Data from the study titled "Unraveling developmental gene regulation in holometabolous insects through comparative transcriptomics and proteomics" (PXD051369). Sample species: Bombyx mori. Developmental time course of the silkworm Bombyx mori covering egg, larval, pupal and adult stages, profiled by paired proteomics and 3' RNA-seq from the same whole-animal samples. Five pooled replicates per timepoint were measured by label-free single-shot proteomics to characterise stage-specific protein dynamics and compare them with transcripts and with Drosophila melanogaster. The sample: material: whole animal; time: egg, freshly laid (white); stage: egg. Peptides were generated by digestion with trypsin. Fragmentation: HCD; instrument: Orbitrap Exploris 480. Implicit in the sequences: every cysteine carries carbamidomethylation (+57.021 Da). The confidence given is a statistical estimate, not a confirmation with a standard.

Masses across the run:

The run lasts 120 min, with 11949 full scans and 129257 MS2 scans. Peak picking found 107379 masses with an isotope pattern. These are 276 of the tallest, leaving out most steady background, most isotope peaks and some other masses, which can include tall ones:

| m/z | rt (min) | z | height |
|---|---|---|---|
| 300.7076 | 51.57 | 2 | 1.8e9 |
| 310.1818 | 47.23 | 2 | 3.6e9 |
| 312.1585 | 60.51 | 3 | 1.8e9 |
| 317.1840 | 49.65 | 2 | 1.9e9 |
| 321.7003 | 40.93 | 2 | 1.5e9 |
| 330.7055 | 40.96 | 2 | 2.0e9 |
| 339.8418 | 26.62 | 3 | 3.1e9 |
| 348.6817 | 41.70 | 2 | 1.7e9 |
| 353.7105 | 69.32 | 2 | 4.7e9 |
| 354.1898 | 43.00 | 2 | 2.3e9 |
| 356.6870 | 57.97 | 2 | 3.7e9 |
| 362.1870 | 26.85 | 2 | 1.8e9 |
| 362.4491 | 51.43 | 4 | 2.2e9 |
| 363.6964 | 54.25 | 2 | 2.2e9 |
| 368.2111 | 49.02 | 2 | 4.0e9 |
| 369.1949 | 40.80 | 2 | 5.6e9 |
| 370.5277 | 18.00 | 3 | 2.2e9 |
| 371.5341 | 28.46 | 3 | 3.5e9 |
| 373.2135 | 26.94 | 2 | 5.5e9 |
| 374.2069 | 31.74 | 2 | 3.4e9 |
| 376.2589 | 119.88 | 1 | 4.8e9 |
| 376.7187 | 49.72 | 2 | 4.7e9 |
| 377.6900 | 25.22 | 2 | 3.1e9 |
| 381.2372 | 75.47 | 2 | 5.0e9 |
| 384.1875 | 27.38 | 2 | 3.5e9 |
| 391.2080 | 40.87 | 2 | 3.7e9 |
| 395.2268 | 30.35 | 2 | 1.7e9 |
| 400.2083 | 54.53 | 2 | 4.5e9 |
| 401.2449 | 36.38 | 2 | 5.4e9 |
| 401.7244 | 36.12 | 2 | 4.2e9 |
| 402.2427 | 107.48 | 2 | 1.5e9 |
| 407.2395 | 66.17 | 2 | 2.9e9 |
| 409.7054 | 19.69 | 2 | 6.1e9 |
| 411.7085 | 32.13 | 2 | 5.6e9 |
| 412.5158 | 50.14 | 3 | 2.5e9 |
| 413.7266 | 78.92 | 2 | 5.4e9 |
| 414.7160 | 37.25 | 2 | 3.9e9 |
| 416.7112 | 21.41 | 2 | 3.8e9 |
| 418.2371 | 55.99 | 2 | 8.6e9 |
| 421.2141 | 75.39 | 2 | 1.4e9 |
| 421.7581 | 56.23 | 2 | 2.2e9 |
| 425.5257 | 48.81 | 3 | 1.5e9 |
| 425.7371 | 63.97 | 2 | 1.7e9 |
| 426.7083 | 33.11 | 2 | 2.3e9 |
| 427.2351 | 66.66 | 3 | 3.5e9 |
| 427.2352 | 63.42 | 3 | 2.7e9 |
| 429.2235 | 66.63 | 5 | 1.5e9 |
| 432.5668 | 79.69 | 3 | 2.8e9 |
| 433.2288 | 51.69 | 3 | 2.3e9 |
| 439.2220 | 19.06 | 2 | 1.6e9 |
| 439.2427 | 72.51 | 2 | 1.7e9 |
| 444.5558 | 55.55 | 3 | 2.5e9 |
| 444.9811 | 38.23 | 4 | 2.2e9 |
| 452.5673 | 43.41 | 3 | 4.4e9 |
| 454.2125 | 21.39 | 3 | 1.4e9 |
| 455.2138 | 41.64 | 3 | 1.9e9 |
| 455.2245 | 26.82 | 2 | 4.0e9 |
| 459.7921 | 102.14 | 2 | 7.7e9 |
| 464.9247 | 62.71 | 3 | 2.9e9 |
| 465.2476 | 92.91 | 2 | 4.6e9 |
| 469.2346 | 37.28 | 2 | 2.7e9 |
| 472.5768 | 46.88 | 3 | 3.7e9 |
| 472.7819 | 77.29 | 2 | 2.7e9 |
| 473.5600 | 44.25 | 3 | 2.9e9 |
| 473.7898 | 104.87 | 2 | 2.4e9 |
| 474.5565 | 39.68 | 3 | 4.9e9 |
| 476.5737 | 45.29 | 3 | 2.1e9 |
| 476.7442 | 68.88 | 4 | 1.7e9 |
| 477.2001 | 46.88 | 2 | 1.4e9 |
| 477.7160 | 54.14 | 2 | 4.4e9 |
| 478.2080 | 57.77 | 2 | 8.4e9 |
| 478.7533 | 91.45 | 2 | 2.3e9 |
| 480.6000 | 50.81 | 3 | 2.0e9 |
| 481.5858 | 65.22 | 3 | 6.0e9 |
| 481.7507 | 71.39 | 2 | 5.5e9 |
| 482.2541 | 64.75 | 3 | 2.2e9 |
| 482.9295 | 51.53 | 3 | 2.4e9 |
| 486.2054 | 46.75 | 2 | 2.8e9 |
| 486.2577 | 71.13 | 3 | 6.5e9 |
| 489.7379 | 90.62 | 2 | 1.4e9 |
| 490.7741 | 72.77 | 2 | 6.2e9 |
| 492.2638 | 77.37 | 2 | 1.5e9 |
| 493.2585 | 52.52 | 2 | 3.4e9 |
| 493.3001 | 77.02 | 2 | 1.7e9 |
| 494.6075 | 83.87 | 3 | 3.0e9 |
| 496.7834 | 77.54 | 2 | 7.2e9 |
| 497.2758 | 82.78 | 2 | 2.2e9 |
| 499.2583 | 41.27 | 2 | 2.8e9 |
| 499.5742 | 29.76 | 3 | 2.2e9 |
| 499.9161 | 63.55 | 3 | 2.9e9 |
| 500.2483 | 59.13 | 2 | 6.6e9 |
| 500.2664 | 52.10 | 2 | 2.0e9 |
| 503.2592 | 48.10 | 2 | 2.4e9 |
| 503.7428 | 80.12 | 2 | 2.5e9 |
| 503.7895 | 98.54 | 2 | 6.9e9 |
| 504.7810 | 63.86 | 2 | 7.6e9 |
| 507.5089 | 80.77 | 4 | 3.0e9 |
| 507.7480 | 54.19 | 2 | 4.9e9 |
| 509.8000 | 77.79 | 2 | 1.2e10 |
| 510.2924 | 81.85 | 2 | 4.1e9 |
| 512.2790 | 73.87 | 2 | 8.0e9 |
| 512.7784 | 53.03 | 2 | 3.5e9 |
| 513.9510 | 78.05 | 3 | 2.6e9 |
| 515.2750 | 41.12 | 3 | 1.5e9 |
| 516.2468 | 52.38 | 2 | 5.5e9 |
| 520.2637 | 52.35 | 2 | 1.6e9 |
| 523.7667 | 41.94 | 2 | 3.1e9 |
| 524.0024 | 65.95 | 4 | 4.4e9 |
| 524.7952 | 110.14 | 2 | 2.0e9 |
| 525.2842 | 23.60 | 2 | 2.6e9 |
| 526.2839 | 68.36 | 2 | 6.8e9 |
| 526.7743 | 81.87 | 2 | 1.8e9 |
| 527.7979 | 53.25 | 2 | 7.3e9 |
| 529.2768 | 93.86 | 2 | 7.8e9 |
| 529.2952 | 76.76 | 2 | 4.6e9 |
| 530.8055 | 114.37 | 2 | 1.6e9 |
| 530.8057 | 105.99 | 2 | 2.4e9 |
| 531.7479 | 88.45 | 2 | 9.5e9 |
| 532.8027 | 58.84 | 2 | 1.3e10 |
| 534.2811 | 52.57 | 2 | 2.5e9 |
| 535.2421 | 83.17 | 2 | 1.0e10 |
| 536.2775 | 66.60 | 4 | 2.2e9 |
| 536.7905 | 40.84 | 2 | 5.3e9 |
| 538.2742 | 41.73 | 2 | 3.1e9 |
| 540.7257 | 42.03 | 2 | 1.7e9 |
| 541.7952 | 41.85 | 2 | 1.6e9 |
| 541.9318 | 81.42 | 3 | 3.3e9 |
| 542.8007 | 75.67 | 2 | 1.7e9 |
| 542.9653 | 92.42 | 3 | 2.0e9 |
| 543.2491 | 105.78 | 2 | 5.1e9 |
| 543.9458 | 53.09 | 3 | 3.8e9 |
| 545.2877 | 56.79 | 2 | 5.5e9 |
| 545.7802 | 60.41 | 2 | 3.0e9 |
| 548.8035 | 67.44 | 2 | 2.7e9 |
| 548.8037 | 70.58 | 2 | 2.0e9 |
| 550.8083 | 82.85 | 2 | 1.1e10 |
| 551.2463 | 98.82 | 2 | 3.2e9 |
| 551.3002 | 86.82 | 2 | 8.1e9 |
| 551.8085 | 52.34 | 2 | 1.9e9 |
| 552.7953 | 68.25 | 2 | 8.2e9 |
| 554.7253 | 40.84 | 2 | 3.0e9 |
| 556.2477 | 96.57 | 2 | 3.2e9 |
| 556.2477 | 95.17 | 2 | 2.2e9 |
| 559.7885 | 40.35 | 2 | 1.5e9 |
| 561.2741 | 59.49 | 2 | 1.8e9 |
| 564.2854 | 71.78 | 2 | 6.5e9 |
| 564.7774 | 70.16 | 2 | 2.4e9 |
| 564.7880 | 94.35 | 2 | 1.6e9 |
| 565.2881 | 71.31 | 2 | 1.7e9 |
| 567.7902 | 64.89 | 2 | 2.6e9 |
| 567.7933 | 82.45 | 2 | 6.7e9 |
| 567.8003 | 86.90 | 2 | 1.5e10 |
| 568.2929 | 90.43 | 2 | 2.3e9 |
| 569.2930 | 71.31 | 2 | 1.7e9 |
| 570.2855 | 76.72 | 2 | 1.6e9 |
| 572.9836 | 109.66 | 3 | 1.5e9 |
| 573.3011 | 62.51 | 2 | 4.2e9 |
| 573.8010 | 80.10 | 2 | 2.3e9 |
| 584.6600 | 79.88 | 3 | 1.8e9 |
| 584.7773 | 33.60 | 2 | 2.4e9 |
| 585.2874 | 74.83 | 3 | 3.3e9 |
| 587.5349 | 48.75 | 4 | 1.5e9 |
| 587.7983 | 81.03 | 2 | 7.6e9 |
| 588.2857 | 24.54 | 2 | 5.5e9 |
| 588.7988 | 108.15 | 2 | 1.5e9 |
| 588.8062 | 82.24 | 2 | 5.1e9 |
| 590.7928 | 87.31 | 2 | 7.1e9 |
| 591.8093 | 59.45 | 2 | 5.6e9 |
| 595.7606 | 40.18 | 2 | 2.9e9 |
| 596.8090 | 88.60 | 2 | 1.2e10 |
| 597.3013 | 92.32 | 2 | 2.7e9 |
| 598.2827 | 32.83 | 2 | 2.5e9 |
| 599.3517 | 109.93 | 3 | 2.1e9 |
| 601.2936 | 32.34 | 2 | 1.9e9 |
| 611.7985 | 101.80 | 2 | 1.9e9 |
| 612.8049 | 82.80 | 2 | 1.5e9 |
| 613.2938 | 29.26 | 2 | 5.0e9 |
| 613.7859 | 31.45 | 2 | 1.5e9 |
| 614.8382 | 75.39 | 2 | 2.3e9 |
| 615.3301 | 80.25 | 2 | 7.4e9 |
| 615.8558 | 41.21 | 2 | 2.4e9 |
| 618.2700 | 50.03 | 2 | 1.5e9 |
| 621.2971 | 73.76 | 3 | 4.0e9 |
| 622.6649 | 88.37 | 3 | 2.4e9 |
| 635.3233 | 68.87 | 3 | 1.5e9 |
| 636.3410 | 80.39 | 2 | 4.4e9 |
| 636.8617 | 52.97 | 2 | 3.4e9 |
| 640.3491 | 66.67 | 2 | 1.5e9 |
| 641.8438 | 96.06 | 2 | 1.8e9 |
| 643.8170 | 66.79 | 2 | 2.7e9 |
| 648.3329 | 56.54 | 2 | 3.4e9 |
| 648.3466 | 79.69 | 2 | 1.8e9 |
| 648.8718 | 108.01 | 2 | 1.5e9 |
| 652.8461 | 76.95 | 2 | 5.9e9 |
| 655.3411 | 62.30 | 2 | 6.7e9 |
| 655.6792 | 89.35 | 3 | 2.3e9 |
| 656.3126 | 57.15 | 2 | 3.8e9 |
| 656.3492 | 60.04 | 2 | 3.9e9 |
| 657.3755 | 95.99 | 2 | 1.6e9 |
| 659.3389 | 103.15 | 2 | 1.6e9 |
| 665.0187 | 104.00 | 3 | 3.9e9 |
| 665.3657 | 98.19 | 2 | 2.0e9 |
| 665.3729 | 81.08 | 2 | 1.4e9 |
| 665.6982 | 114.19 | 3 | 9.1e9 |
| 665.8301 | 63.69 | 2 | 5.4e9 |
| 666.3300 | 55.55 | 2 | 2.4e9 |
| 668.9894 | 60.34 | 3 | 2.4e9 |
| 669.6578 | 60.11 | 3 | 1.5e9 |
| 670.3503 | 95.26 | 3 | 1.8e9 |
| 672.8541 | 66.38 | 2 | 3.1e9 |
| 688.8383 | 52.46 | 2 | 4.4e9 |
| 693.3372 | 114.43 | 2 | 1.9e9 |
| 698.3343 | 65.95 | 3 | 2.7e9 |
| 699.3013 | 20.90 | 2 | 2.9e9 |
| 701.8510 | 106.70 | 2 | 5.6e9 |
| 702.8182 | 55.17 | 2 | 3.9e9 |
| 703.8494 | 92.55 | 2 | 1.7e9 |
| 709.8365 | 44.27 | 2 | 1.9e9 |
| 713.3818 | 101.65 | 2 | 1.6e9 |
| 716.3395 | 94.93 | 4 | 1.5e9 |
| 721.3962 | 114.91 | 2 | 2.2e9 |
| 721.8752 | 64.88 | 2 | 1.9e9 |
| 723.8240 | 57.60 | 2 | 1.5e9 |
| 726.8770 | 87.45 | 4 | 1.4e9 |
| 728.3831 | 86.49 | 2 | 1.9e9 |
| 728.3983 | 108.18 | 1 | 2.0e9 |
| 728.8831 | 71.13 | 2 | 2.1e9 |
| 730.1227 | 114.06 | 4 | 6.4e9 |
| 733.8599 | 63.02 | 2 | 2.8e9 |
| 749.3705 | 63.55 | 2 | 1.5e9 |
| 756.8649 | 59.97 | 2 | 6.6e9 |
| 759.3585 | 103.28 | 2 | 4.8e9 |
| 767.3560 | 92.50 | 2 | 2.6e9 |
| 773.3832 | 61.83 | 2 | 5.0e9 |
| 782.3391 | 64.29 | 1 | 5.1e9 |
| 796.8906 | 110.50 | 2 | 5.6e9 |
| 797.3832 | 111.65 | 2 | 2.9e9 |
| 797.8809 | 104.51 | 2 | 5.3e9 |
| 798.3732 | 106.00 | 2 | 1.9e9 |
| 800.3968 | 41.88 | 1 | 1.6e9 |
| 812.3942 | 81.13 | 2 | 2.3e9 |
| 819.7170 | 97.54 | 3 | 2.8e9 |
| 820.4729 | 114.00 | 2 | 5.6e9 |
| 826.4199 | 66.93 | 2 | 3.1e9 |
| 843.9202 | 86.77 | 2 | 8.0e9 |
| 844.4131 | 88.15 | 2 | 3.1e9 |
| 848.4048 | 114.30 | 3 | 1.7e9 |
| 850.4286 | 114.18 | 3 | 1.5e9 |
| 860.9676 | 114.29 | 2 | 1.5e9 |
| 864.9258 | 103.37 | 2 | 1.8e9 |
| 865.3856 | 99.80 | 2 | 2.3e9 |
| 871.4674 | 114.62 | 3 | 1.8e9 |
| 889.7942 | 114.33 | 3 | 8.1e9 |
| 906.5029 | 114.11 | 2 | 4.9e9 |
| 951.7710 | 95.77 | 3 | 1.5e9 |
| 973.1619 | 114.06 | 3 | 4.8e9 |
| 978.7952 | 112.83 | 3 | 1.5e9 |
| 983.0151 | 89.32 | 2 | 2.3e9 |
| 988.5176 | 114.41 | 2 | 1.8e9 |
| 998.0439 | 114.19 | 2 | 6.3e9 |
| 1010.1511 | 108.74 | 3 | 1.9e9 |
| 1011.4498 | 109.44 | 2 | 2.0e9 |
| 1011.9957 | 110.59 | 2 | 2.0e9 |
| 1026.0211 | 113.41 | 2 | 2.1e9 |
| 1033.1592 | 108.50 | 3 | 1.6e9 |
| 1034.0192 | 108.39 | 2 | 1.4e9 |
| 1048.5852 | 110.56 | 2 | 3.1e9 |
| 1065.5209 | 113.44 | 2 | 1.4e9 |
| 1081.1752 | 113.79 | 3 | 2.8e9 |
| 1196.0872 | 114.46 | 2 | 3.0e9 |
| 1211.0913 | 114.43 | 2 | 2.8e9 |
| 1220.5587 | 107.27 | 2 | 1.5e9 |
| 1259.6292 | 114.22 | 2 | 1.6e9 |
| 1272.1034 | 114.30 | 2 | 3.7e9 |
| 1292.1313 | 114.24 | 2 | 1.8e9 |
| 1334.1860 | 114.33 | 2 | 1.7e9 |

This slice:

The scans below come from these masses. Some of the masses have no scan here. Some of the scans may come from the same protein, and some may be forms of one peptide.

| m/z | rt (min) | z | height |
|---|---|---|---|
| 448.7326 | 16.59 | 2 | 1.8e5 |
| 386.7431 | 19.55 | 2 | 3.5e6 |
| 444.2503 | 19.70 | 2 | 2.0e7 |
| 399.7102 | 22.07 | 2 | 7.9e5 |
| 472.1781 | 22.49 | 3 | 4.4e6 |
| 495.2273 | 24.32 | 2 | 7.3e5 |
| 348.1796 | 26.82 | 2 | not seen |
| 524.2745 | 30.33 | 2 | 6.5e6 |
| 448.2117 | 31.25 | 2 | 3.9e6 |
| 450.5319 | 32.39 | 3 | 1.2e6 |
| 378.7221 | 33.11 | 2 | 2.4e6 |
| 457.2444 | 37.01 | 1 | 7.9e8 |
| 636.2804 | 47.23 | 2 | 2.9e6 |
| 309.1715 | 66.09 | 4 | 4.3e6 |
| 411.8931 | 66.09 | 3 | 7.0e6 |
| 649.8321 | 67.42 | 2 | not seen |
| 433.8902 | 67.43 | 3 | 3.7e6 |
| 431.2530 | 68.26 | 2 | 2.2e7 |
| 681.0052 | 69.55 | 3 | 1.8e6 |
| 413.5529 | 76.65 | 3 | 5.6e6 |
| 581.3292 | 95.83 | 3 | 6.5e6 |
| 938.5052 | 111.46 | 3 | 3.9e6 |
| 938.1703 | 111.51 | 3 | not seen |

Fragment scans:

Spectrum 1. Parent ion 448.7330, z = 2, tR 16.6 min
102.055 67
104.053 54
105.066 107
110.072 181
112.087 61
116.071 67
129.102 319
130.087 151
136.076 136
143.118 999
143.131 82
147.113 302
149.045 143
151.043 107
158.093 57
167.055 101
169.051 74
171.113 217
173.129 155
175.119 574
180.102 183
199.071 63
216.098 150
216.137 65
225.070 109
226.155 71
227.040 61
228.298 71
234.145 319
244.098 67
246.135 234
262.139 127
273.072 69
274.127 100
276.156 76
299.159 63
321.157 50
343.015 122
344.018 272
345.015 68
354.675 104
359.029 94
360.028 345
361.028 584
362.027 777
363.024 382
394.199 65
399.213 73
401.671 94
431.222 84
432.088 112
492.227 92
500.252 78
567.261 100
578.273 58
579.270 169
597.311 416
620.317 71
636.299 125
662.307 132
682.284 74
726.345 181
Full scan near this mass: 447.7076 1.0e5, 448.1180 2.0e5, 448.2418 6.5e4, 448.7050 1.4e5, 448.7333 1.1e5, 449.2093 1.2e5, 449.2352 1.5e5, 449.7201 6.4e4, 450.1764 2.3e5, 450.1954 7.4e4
Annotation:
143.118: a2
175.119: y1
597.311: y5
171.113: b2
726.345: y6
110.072: imm. H
354.675: y6-H2O²⁺
500.252: y4
399.213: y3
102.055: imm. E
299.159: y5²⁺
112.087: imm. R-NH3
158.093: y1-NH3
Sequences that fit:
1. AVEPTSHR 75%
2. something else 25%

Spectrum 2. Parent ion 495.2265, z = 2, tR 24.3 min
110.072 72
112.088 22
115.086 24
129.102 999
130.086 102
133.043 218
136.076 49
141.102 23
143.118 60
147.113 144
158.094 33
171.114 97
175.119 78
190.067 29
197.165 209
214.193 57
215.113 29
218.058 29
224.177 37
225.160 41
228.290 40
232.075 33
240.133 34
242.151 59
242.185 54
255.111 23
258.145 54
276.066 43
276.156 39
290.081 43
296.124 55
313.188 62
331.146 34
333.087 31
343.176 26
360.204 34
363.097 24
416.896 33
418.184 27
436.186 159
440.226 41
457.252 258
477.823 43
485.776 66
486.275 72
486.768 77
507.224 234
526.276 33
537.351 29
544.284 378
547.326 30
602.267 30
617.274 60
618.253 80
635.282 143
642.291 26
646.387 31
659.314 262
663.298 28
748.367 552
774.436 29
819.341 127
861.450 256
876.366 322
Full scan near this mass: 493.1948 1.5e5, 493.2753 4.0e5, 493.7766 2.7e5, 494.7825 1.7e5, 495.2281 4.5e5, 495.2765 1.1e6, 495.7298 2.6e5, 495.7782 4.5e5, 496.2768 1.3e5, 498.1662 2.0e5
Annotation:
544.284: y5
876.366: y8
659.314: y6
457.252: y4
133.043: imm. C(cam)
819.341: y7
171.114: b2
175.119: y1
143.118: a2
440.226: y4-NH3
331.146: b3
360.204: y3
526.276: y5-H2O
158.094: y1-NH3
333.087: internal GCD
642.291: y6-NH3
343.176: y3-NH3
363.097: internal CDS
112.088: imm. R-NH3
Sequences that fit:
1. LGCDSPANR 99%
Probably mixed in: KILQACEK, 2+, precursor 495.28. Ions: y1 147.113, b2 242.185, y2 276.156, y3 436.186, y4 507.224, y5 635.282, y6 748.367, y7 861.450

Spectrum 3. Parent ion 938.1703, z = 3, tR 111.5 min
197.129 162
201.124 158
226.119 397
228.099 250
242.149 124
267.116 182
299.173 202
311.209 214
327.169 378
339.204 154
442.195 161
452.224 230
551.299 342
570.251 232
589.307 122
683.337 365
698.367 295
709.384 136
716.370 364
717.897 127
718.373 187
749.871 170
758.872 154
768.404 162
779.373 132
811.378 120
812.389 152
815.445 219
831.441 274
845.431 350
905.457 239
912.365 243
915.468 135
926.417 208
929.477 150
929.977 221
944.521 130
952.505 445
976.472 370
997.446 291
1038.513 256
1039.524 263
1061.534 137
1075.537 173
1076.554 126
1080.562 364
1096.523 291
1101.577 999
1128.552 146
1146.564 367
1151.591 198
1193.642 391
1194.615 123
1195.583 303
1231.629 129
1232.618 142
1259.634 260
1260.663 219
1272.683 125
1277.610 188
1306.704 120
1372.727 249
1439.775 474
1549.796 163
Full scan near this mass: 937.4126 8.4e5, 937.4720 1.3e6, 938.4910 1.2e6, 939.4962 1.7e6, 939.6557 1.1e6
Annotation:
1101.577: y10
1439.775: y14
226.119: internal PAG
1146.564: b10
551.299: y10²⁺
1259.634: b11
1372.727: b12
905.457: y8
1151.591: y22-H2O²⁺
768.404: b6
339.204: internal LPAG
1128.552: b10-H2O
915.468: b7
242.149: internal AGL
Sequences that fit:
1. LLQHEFFSSGILPAGLPVSCLTTAPR selected as M+1 90%

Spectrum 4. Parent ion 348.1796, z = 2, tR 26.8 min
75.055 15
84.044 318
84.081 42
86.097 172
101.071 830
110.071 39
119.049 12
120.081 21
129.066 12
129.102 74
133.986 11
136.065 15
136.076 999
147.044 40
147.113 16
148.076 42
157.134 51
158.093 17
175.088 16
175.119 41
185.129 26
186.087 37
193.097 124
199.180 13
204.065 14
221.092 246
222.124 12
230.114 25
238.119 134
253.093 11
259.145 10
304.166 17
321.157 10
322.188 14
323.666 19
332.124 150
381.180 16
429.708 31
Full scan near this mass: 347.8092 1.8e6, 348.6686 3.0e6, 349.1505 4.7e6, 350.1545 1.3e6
Annotation: none made
Sequences that fit: unassigned

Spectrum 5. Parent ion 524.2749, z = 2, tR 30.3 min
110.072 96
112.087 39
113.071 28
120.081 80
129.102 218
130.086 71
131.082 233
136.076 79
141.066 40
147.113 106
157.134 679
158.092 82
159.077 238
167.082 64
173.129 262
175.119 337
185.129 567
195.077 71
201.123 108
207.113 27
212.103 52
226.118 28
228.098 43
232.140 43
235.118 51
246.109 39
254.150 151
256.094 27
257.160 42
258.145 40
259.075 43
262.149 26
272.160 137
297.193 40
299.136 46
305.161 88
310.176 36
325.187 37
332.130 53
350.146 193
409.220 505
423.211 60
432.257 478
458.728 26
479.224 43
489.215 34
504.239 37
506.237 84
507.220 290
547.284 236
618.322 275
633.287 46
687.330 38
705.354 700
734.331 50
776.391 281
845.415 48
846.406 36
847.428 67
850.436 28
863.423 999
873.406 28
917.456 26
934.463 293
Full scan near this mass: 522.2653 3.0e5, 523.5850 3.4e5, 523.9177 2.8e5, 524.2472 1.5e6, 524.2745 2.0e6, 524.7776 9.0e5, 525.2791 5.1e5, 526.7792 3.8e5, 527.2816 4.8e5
Annotation:
863.423: y9
705.354: y7
157.134: a2
185.129: b2
432.257: y4
175.119: y1
934.463: y10
776.391: y8
618.322: y6
173.129: internal TV-CO
159.077: internal AS
547.284: y5
131.082: internal AS-CO
254.150: b3-H2O
272.160: b3
201.123: internal TV
158.092: y1-NH3
423.211: y9-H2O²⁺
845.415: y9-H2O
228.098: internal SAS-H2O
257.160: y2-NH3
258.145: internal GTV
141.066: internal AS-H2O
112.087: imm. R-NH3
246.109: internal SAS
325.187: b4-H2O
458.728: y10-H2O²⁺
Sequences that fit:
1. LASASADGTVR 99%

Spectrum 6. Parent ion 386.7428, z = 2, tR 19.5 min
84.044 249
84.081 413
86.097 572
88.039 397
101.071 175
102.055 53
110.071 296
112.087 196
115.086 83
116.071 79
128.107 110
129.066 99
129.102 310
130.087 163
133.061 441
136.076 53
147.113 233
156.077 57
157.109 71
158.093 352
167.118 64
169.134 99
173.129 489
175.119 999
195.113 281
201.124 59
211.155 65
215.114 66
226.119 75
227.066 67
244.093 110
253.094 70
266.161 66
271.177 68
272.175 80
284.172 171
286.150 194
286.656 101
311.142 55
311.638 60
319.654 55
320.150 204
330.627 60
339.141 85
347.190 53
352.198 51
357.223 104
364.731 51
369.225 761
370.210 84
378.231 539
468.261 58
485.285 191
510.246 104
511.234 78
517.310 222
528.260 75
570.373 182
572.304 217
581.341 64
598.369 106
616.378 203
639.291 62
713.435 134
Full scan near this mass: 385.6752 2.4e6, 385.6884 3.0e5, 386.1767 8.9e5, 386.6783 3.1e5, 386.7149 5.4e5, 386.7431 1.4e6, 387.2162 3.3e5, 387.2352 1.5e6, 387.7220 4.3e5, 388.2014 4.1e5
Annotation:
175.119: y1
86.097: imm. L/I
378.231: precursor-NH3²⁺
158.093: y1-NH3
616.378: y6
112.087: imm. R-NH3
485.285: b5
570.373: a6
598.369: b6
357.223: b3
157.109: y1-H2O
271.177: y2-NH3
581.341: b6-NH3
468.261: b5-NH3
Sequences that fit:
1. RLSAGLR 85%
2. something else 15%

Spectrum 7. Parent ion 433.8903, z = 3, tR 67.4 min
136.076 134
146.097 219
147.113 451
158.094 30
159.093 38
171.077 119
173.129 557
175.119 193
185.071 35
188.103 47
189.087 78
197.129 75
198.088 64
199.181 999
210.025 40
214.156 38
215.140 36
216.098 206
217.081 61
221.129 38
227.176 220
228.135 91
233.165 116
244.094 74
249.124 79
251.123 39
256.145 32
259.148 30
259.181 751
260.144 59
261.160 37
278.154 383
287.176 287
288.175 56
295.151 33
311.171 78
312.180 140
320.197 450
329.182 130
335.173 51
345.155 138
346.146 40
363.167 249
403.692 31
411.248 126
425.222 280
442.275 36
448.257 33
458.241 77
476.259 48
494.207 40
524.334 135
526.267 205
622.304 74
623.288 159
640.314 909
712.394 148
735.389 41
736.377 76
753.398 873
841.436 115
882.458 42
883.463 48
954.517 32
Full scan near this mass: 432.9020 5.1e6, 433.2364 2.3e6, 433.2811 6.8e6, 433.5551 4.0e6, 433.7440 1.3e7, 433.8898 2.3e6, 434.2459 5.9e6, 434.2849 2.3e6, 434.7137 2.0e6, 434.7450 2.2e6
Annotation:
175.119: y1
712.394: y6
312.180: y2
524.334: y4
411.248: y3
841.436: y7
189.087: a2
217.081: b2
295.151: y2-NH3
954.517: y8
158.094: y1-NH3
Sequences that fit:
1. TDQLEGMLVHR selected as M+1 90%

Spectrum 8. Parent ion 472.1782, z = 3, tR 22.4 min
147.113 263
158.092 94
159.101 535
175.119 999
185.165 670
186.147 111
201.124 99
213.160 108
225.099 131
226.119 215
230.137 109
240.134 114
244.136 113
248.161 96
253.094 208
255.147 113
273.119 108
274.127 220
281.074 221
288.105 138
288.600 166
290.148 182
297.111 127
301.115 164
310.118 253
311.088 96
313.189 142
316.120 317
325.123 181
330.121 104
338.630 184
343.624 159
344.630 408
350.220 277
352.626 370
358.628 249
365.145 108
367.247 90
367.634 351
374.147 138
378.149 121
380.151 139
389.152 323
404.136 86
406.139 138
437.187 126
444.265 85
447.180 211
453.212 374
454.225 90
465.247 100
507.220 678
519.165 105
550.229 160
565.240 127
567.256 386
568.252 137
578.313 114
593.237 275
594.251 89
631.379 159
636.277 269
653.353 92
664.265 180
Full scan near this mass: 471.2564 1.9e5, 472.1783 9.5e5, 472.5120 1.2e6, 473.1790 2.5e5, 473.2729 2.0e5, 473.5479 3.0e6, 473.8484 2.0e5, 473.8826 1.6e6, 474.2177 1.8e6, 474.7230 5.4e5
Annotation: none made
Sequences that fit: unknown

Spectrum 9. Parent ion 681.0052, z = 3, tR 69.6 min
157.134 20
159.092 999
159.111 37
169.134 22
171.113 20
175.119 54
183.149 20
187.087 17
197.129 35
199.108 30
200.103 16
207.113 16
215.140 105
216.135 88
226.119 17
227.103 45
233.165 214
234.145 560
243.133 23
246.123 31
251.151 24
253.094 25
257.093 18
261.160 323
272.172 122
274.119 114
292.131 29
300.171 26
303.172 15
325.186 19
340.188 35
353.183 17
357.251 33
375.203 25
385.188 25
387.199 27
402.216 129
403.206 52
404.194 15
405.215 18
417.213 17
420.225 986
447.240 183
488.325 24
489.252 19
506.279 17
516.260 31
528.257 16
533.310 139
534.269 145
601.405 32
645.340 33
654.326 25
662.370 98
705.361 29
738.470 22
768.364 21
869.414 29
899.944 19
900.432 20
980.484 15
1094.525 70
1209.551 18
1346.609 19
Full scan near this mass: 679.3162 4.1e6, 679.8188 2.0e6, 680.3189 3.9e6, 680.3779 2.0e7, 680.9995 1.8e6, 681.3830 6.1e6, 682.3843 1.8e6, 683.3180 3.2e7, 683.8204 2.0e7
Annotation:
215.140: a2
1094.525: y9
175.119: y1
340.188: b3
869.414: y7
654.326: y5
243.133: b2
768.364: y6
899.944: y15²⁺
1346.609: y11
1209.551: y10
Sequences that fit:
1. EIPEIIHDPQTNSTYQR 90%

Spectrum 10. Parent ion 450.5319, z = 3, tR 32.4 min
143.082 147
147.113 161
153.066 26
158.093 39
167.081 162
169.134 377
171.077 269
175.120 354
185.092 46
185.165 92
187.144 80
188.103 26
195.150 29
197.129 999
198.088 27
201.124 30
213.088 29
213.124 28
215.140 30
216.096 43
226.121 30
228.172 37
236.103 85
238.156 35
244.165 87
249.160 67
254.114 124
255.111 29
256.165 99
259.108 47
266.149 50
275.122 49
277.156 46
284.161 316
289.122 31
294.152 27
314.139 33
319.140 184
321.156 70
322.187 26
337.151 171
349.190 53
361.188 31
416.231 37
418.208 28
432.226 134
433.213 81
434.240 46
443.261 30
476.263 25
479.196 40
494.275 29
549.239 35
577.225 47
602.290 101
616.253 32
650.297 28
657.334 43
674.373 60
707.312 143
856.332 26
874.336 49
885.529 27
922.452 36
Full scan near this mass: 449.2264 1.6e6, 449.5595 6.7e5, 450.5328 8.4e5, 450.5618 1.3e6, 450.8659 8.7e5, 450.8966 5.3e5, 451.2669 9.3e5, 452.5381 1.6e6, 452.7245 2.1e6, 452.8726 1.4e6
Annotation:
147.113: y1
874.336: y7
479.196: y4
616.253: y5
856.332: y7-H2O
Sequences that fit:
1. FNTIEEHGCDK 55%
2. something else 45%

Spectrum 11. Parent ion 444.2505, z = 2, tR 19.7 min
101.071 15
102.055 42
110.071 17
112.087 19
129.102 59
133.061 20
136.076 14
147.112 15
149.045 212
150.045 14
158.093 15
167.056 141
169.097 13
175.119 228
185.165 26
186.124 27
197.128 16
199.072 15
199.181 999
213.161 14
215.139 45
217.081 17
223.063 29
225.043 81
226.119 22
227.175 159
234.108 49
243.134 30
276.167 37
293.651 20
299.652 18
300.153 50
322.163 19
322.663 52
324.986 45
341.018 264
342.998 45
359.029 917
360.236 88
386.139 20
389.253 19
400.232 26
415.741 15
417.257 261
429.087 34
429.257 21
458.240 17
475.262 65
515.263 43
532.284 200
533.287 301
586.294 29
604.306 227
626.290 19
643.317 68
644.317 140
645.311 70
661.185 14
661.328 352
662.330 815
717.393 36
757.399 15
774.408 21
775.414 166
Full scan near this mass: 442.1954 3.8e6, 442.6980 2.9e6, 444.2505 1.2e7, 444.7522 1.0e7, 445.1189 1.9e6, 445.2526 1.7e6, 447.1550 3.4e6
Annotation:
199.181: a2
661.328: y5
417.257: y3
175.119: y1
532.284: y4
227.175: b2
643.317: y5-H2O
102.055: imm. E
400.232: y3-NH3
774.408: y6
112.087: imm. R-NH3
322.163: y5-H2O²⁺
158.093: y1-NH3
Sequences that fit:
1. ILEN[Deamidated]KNR 98%

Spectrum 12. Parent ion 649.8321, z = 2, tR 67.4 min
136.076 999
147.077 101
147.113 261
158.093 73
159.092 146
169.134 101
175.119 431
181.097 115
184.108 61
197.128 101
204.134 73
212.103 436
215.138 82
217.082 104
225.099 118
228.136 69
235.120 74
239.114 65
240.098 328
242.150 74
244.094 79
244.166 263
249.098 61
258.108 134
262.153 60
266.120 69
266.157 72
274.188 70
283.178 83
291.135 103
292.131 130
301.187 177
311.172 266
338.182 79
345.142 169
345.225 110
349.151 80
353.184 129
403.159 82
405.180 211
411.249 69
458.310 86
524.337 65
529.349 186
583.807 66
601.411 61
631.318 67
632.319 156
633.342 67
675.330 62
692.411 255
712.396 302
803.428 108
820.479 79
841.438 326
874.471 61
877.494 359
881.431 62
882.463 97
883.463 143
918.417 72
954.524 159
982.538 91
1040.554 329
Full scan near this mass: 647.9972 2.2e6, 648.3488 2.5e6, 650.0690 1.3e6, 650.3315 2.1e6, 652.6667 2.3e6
Annotation:
175.119: y1
841.438: y7
712.396: y6
345.142: b3
954.524: y8
217.082: b2
158.093: y1-NH3
411.249: y3
524.337: y4
Sequences that fit:
1. TDQLEGMLVHR 95%
Probably mixed in: EQYGQYALAVR, 2+, precursor 649.33. Ions: b2 258.108, y2 274.188, y3 345.225, y4 458.310, y5 529.349, y6 692.411, y8 877.494, y9 1040.554

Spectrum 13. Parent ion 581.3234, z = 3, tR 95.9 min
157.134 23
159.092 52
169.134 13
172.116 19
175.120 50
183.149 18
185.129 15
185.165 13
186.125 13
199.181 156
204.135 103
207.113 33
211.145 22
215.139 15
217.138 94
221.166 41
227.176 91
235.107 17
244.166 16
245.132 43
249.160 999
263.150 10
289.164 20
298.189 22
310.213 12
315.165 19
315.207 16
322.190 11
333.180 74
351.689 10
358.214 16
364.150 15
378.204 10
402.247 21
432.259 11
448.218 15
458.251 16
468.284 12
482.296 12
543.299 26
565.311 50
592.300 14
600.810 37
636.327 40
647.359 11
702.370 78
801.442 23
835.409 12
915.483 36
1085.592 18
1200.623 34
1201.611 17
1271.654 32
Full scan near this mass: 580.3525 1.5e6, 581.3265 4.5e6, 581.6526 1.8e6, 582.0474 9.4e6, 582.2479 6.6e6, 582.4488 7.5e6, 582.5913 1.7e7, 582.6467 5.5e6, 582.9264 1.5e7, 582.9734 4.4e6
Annotation:
199.181: a2
227.176: b2
702.370: y5
175.120: y1
565.311: y4
636.327: y11²⁺
600.810: y10²⁺
915.483: y7
1200.623: y10
1271.654: y11
543.299: y9²⁺
801.442: y6
402.247: y3
289.164: y2
1085.592: y9
358.214: b3
458.251: y7²⁺
592.300: y10-NH3²⁺
351.689: y5²⁺
Sequences that fit:
1. LIMLAN[Deamidated]GLNVHYINR 90%

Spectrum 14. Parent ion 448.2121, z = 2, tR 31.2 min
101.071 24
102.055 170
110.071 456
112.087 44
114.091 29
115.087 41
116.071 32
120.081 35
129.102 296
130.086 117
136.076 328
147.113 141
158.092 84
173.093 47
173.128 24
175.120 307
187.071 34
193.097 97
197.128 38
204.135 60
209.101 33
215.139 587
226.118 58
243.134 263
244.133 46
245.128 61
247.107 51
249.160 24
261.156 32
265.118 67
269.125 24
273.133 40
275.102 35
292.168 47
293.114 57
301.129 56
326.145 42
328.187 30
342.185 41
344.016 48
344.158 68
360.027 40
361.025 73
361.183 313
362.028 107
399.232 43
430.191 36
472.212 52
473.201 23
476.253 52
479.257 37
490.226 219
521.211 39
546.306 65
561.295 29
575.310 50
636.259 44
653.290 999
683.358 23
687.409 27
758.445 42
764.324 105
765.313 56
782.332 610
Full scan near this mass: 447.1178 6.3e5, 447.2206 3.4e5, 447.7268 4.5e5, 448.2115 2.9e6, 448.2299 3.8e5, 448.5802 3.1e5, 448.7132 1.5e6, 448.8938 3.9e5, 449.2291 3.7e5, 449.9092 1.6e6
Annotation:
653.290: y5
782.332: y6
215.139: a2
136.076: imm. Y
361.183: y3
175.120: y1
243.134: b2
490.226: y4
102.055: imm. E
764.324: y6-H2O
158.092: y1-NH3
344.158: y3-NH3
265.118: internal EY-CO
293.114: internal EY
765.313: y6-NH3
472.212: y4-H2O
112.087: imm. R-NH3
636.259: y5-NH3
275.102: internal EY-H2O
187.071: internal EG
473.201: y4-NH3
Sequences that fit:
1. IEYEGER 99%

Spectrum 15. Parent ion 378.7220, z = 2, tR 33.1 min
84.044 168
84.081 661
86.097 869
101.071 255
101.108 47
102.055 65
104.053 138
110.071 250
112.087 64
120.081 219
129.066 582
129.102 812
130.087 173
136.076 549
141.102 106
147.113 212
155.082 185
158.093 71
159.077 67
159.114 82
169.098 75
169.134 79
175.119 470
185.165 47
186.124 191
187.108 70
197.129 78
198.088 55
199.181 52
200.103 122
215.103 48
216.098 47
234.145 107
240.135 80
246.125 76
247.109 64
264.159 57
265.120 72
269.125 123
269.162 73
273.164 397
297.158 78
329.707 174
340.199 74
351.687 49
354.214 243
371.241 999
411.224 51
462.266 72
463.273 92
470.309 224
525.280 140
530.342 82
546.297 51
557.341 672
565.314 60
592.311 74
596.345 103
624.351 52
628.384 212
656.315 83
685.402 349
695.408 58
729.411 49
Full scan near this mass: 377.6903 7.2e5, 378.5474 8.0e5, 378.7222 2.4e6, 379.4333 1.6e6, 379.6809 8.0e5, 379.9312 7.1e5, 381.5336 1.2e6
Annotation:
371.241: y3
557.341: y5
129.066: b2
175.119: y1
685.402: y7
101.071: a2
354.214: y3-NH3
470.309: y4
628.384: y6
269.125: b4-H2O
200.103: b3
158.093: y1-NH3
112.087: imm. R-NH3
198.088: internal GAS-H2O
216.098: internal GAS
Sequences that fit:
1. AGASVPVR 99%

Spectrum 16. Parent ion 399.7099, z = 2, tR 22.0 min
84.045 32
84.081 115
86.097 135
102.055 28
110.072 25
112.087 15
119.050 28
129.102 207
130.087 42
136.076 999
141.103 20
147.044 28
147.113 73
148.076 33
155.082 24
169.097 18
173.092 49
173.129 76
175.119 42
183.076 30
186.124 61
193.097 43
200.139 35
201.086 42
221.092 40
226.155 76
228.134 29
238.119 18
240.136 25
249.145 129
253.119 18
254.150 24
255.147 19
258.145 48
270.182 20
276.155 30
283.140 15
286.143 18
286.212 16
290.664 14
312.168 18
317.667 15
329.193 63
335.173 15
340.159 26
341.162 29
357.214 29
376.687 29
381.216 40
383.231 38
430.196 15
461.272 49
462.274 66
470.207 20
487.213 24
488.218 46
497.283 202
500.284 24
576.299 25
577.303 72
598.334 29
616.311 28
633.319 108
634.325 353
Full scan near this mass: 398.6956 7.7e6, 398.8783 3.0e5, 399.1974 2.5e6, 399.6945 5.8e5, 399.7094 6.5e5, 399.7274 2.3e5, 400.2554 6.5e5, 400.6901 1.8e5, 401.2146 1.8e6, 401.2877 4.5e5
Annotation:
497.283: y5
249.145: y5²⁺
329.193: y3
173.092: a2
175.119: y1
201.086: b2
84.045: imm. E-H2O
183.076: b2-H2O
598.334: y6
102.055: a1
255.147: y2-NH3
312.168: y3-NH3
112.087: imm. R-NH3
290.664: y6-H2O²⁺
Sequences that fit:
1. EATPAGPR 55%
2. something else 45%

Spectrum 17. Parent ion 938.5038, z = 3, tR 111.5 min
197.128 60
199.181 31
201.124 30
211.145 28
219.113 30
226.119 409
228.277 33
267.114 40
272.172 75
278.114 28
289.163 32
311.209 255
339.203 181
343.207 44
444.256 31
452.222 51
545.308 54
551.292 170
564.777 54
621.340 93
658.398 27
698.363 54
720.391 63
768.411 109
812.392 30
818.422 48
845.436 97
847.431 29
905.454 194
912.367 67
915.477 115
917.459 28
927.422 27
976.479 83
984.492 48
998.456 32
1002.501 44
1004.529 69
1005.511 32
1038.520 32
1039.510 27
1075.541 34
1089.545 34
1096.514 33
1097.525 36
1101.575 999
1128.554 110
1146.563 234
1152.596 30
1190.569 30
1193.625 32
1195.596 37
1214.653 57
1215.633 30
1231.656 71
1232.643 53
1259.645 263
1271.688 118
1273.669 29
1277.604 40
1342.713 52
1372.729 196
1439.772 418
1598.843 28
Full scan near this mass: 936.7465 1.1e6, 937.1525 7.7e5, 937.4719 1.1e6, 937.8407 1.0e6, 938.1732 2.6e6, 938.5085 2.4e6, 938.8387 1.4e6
Annotation:
1101.575: y10
1439.772: y14
226.119: internal PAG
1259.645: b11
1146.563: b10
1372.729: b12
905.454: y8
339.203: internal LPAG
551.292: y10²⁺
1271.688: y12
915.477: b7
1128.554: b10-H2O
768.411: b6
621.340: b5
272.172: y2
1231.656: a11
1004.529: y9
720.391: y14²⁺
197.128: internal PV
1214.653: y11
564.777: b10-H2O²⁺
545.308: y5
1342.713: y13
818.422: y7
984.492: b8-H2O
343.207: y3
1002.501: b8
1089.545: b9
444.256: y4
199.181: a2
211.145: internal LP
658.398: y6
Sequences that fit:
1. LLQHEFFSSGILPAGLPVSCLTTAPR selected as M+2 99%

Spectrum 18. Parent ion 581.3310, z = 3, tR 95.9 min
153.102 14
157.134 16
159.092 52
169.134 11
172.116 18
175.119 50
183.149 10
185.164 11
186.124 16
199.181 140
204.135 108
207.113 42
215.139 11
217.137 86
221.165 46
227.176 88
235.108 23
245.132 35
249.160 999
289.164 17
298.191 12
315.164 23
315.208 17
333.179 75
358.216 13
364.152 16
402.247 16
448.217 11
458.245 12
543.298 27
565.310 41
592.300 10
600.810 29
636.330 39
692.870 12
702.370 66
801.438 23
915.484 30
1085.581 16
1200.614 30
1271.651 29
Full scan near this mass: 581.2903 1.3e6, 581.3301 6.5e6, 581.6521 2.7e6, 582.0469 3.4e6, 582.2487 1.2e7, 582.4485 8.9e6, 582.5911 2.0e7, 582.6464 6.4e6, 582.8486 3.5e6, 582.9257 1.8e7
Same precursor as scan 13 and at about the same time. Recurring here: that scan's y7, y7²⁺, y9, y9²⁺, y10, y10²⁺, y11 and y11²⁺.
Annotation:
199.181: a2
227.176: b2
702.370: y5
175.119: y1
565.310: y4
636.330: y11²⁺
1200.614: y10
915.484: y7
600.810: y10²⁺
1271.651: y11
543.298: y9²⁺
801.438: y6
289.164: y2
1085.581: y9
402.247: y3
358.216: b3
458.245: y7²⁺
692.870: y12²⁺
592.300: y10-NH3²⁺
Sequences that fit:
1. LIMLAN[Deamidated]GLNVHYINR 90%

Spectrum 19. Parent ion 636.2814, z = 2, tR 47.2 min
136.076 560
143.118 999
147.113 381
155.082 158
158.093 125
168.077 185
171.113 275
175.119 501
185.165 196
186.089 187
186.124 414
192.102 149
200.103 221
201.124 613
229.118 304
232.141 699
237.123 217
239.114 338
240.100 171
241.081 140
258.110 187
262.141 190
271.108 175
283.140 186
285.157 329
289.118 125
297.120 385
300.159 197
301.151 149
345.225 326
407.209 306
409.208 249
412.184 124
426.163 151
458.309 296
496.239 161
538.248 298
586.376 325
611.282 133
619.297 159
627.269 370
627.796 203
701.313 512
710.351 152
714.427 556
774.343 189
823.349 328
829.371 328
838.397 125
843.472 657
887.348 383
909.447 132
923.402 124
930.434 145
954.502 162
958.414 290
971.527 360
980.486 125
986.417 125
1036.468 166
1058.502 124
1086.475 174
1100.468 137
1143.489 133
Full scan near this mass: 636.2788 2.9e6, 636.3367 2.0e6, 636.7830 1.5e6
Annotation:
136.076: imm. Y
701.313: y5
175.119: y1
297.120: b3-NH3
627.269: precursor-H2O²⁺
829.371: y6
407.209: y3
538.248: y4
958.414: y7
186.089: b2
168.077: b2-H2O
1086.475: y8
426.163: b4-NH3
1143.489: y9
158.093: a2
Sequences that fit:
1. QGQEQYMTMR 99%

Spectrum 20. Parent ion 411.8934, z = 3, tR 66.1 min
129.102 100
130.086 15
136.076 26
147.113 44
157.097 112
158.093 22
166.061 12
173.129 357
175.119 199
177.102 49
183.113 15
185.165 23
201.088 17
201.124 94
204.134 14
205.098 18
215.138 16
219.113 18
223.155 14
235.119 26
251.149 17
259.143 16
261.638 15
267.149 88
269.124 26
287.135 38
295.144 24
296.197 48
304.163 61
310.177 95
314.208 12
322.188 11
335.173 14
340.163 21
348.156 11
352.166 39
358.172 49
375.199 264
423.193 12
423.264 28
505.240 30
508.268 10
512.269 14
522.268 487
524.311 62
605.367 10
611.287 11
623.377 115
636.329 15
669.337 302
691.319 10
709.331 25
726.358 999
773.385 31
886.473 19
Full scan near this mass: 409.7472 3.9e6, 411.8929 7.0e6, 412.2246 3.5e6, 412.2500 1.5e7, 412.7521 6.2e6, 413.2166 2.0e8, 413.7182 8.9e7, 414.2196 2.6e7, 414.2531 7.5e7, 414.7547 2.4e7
Annotation:
175.119: y1
773.385: y5
158.093: y1-NH3
886.473: y6
636.329: y4
512.269: y7²⁺
322.188: y2
508.268: y3
Sequences that fit:
1. LPHLHQWFR 90%

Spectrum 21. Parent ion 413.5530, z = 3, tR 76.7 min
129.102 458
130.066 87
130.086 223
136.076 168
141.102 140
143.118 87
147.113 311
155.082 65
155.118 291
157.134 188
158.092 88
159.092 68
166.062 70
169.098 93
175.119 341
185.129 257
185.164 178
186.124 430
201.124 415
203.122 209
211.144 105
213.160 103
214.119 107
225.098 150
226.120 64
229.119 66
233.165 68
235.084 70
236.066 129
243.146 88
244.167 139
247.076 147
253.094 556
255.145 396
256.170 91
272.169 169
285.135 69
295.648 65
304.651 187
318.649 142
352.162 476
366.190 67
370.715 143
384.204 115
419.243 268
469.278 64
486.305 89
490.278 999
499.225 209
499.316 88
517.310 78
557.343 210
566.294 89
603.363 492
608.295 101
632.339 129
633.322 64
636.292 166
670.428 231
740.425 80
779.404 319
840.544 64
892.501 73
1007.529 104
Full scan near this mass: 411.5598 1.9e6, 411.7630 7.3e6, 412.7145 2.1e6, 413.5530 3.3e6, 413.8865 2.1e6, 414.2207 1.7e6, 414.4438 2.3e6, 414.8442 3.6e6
Annotation:
490.278: y4
253.094: b2
603.363: y5
352.162: b3
255.145: y2-NH3
175.119: y1
419.243: y3
185.129: internal LA
157.134: internal LA-CO
272.169: y2
636.292: b5
225.098: a2
370.715: y6²⁺
318.649: b5²⁺
384.204: internal HVF
608.295: a5
158.092: y1-NH3
740.425: y6
235.084: b2-H2O
285.135: internal FH
366.190: b6-H2O²⁺
Sequences that fit:
1. DHVFHLAFPR 99%

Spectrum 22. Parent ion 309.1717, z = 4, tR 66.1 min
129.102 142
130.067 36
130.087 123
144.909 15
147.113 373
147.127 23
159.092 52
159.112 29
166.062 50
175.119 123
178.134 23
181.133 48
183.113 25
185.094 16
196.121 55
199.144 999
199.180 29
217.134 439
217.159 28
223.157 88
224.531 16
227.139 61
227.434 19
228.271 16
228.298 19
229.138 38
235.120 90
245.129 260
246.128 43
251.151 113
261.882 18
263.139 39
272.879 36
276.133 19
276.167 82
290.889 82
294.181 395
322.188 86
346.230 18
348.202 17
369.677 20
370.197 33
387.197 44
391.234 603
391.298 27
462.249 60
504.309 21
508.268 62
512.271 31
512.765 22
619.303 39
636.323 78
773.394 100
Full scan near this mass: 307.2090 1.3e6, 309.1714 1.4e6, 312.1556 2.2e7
The same neutral mass as scan 20, in a different charge state and at about the same time. Shared peaks include that scan's y1, y2, y3, y4, y5 and y7²⁺.
Annotation:
175.119: y1
773.394: y5
322.188: y2
636.323: y4
508.268: y3
159.092: imm. W
387.197: y5²⁺
246.128: y3-NH3²⁺
619.303: y4-NH3
512.271: y7²⁺
348.202: b3
Sequences that fit:
1. LPHLHQWFR 90%

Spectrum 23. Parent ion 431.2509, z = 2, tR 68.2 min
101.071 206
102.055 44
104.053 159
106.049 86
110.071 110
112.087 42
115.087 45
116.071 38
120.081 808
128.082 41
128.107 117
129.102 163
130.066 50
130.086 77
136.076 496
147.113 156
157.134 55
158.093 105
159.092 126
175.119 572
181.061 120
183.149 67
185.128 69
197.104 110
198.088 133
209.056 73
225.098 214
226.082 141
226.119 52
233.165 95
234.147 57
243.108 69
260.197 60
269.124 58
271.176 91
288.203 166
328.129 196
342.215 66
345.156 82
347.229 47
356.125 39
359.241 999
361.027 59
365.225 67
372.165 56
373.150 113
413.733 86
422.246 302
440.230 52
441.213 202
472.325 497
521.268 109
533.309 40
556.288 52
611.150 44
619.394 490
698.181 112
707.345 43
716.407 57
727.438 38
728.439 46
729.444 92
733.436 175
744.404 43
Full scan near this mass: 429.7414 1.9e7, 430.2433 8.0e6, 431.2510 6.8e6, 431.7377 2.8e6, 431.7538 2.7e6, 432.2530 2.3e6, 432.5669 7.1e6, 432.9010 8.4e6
Annotation:
359.241: y3
120.081: imm. F
175.119: y1
472.325: y4
619.394: y5
422.246: precursor-H2O²⁺
225.098: b2-H2O
101.071: a1
733.436: y6
288.203: y2
226.082: b2-NH3
373.150: b3-NH3
158.093: y1-NH3
271.176: y2-NH3
185.128: internal IA
243.108: b2
342.215: y3-NH3
716.407: y6-NH3
372.165: b3-H2O
157.134: internal IA-CO
556.288: b5-H2O
112.087: imm. R-NH3
Sequences that fit:
1. QNFIALR 99%

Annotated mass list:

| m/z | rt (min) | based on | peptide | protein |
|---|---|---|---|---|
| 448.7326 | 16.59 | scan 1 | AVEPTSHR (uncertain) | polo kinase (A0A8R2M121), if the peptide is right |
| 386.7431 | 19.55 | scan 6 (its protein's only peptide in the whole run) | RLSAGLR | Uncharacterized protein (A0A8R2AGR0) (rests on one peptide) |
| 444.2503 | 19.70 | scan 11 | ILEN[Deamidated]KNR | Similar to poly(A)-specific ribonuclease, PARN (B9X256) |
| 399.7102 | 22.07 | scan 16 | EATPAGPR (uncertain) | polo kinase (A0A8R2M121), if the peptide is right |
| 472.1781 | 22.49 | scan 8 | unknown | - |
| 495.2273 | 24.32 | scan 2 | LGCDSPANR | Striatin N-terminal domain-containing protein (A0A8R2AJH8) |
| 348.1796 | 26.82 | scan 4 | unknown | - |
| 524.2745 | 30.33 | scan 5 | LASASADGTVR | Striatin N-terminal domain-containing protein (A0A8R2AJH8) |
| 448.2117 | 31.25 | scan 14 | IEYEGER | polo kinase (A0A8R2M121) |
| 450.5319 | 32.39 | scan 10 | FNTIEEHGCDK (uncertain) | polo kinase (A0A8R2M121), if the peptide is right |
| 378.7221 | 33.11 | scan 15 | AGASVPVR | polo kinase (A0A8R2M121) |
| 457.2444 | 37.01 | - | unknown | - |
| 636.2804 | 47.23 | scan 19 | QGQEQYMTMR | polo kinase (A0A8R2M121) |
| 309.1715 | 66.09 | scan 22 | LPHLHQWFR | polo kinase (A0A8R2M121) |
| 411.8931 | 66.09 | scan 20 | LPHLHQWFR | polo kinase (A0A8R2M121) |
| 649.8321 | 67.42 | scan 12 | TDQLEGMLVHR | polo kinase (A0A8R2M121) |
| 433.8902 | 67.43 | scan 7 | TDQLEGMLVHR selected as M+1 | polo kinase (A0A8R2M121) |
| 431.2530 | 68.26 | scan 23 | QNFIALR | polo kinase (A0A8R2M121) |
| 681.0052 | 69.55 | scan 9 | EIPEIIHDPQTNSTYQR | polo kinase (A0A8R2M121) |
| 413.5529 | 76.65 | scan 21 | DHVFHLAFPR | Similar to poly(A)-specific ribonuclease, PARN (B9X256) |
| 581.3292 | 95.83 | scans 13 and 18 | LIMLAN[Deamidated]GLNVHYINR | polo kinase (A0A8R2M121) |
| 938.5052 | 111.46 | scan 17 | LLQHEFFSSGILPAGLPVSCLTTAPR selected as M+2 | polo kinase (A0A8R2M121) |
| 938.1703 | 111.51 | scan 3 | LLQHEFFSSGILPAGLPVSCLTTAPR selected as M+1 | polo kinase (A0A8R2M121) |

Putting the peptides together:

- Scans 2 and 5: 2 peptides of Striatin N-terminal domain-containing protein (A0A8R2AJH8). These scans cover residues 498-508 and 577-585 of its 696 residues.
- Scans 3, 7, 9, 12, 13, 14, 15, 17, 18, 19, 20, 22 and 23: 9 peptides of polo kinase (101740671, A0A8R2M121). These scans cover residues 11-27, 173-179, 308-344, 383-389, 453-477, 504-511 and 519-527 of its 606 residues. Scans 1, 10 and 16 may belong here too.
- Scans 11 and 21: 2 peptides of Similar to poly(A)-specific ribonuclease, PARN (100301509, B9X256). These scans cover residues 214-220 and 431-440 of its 628 residues.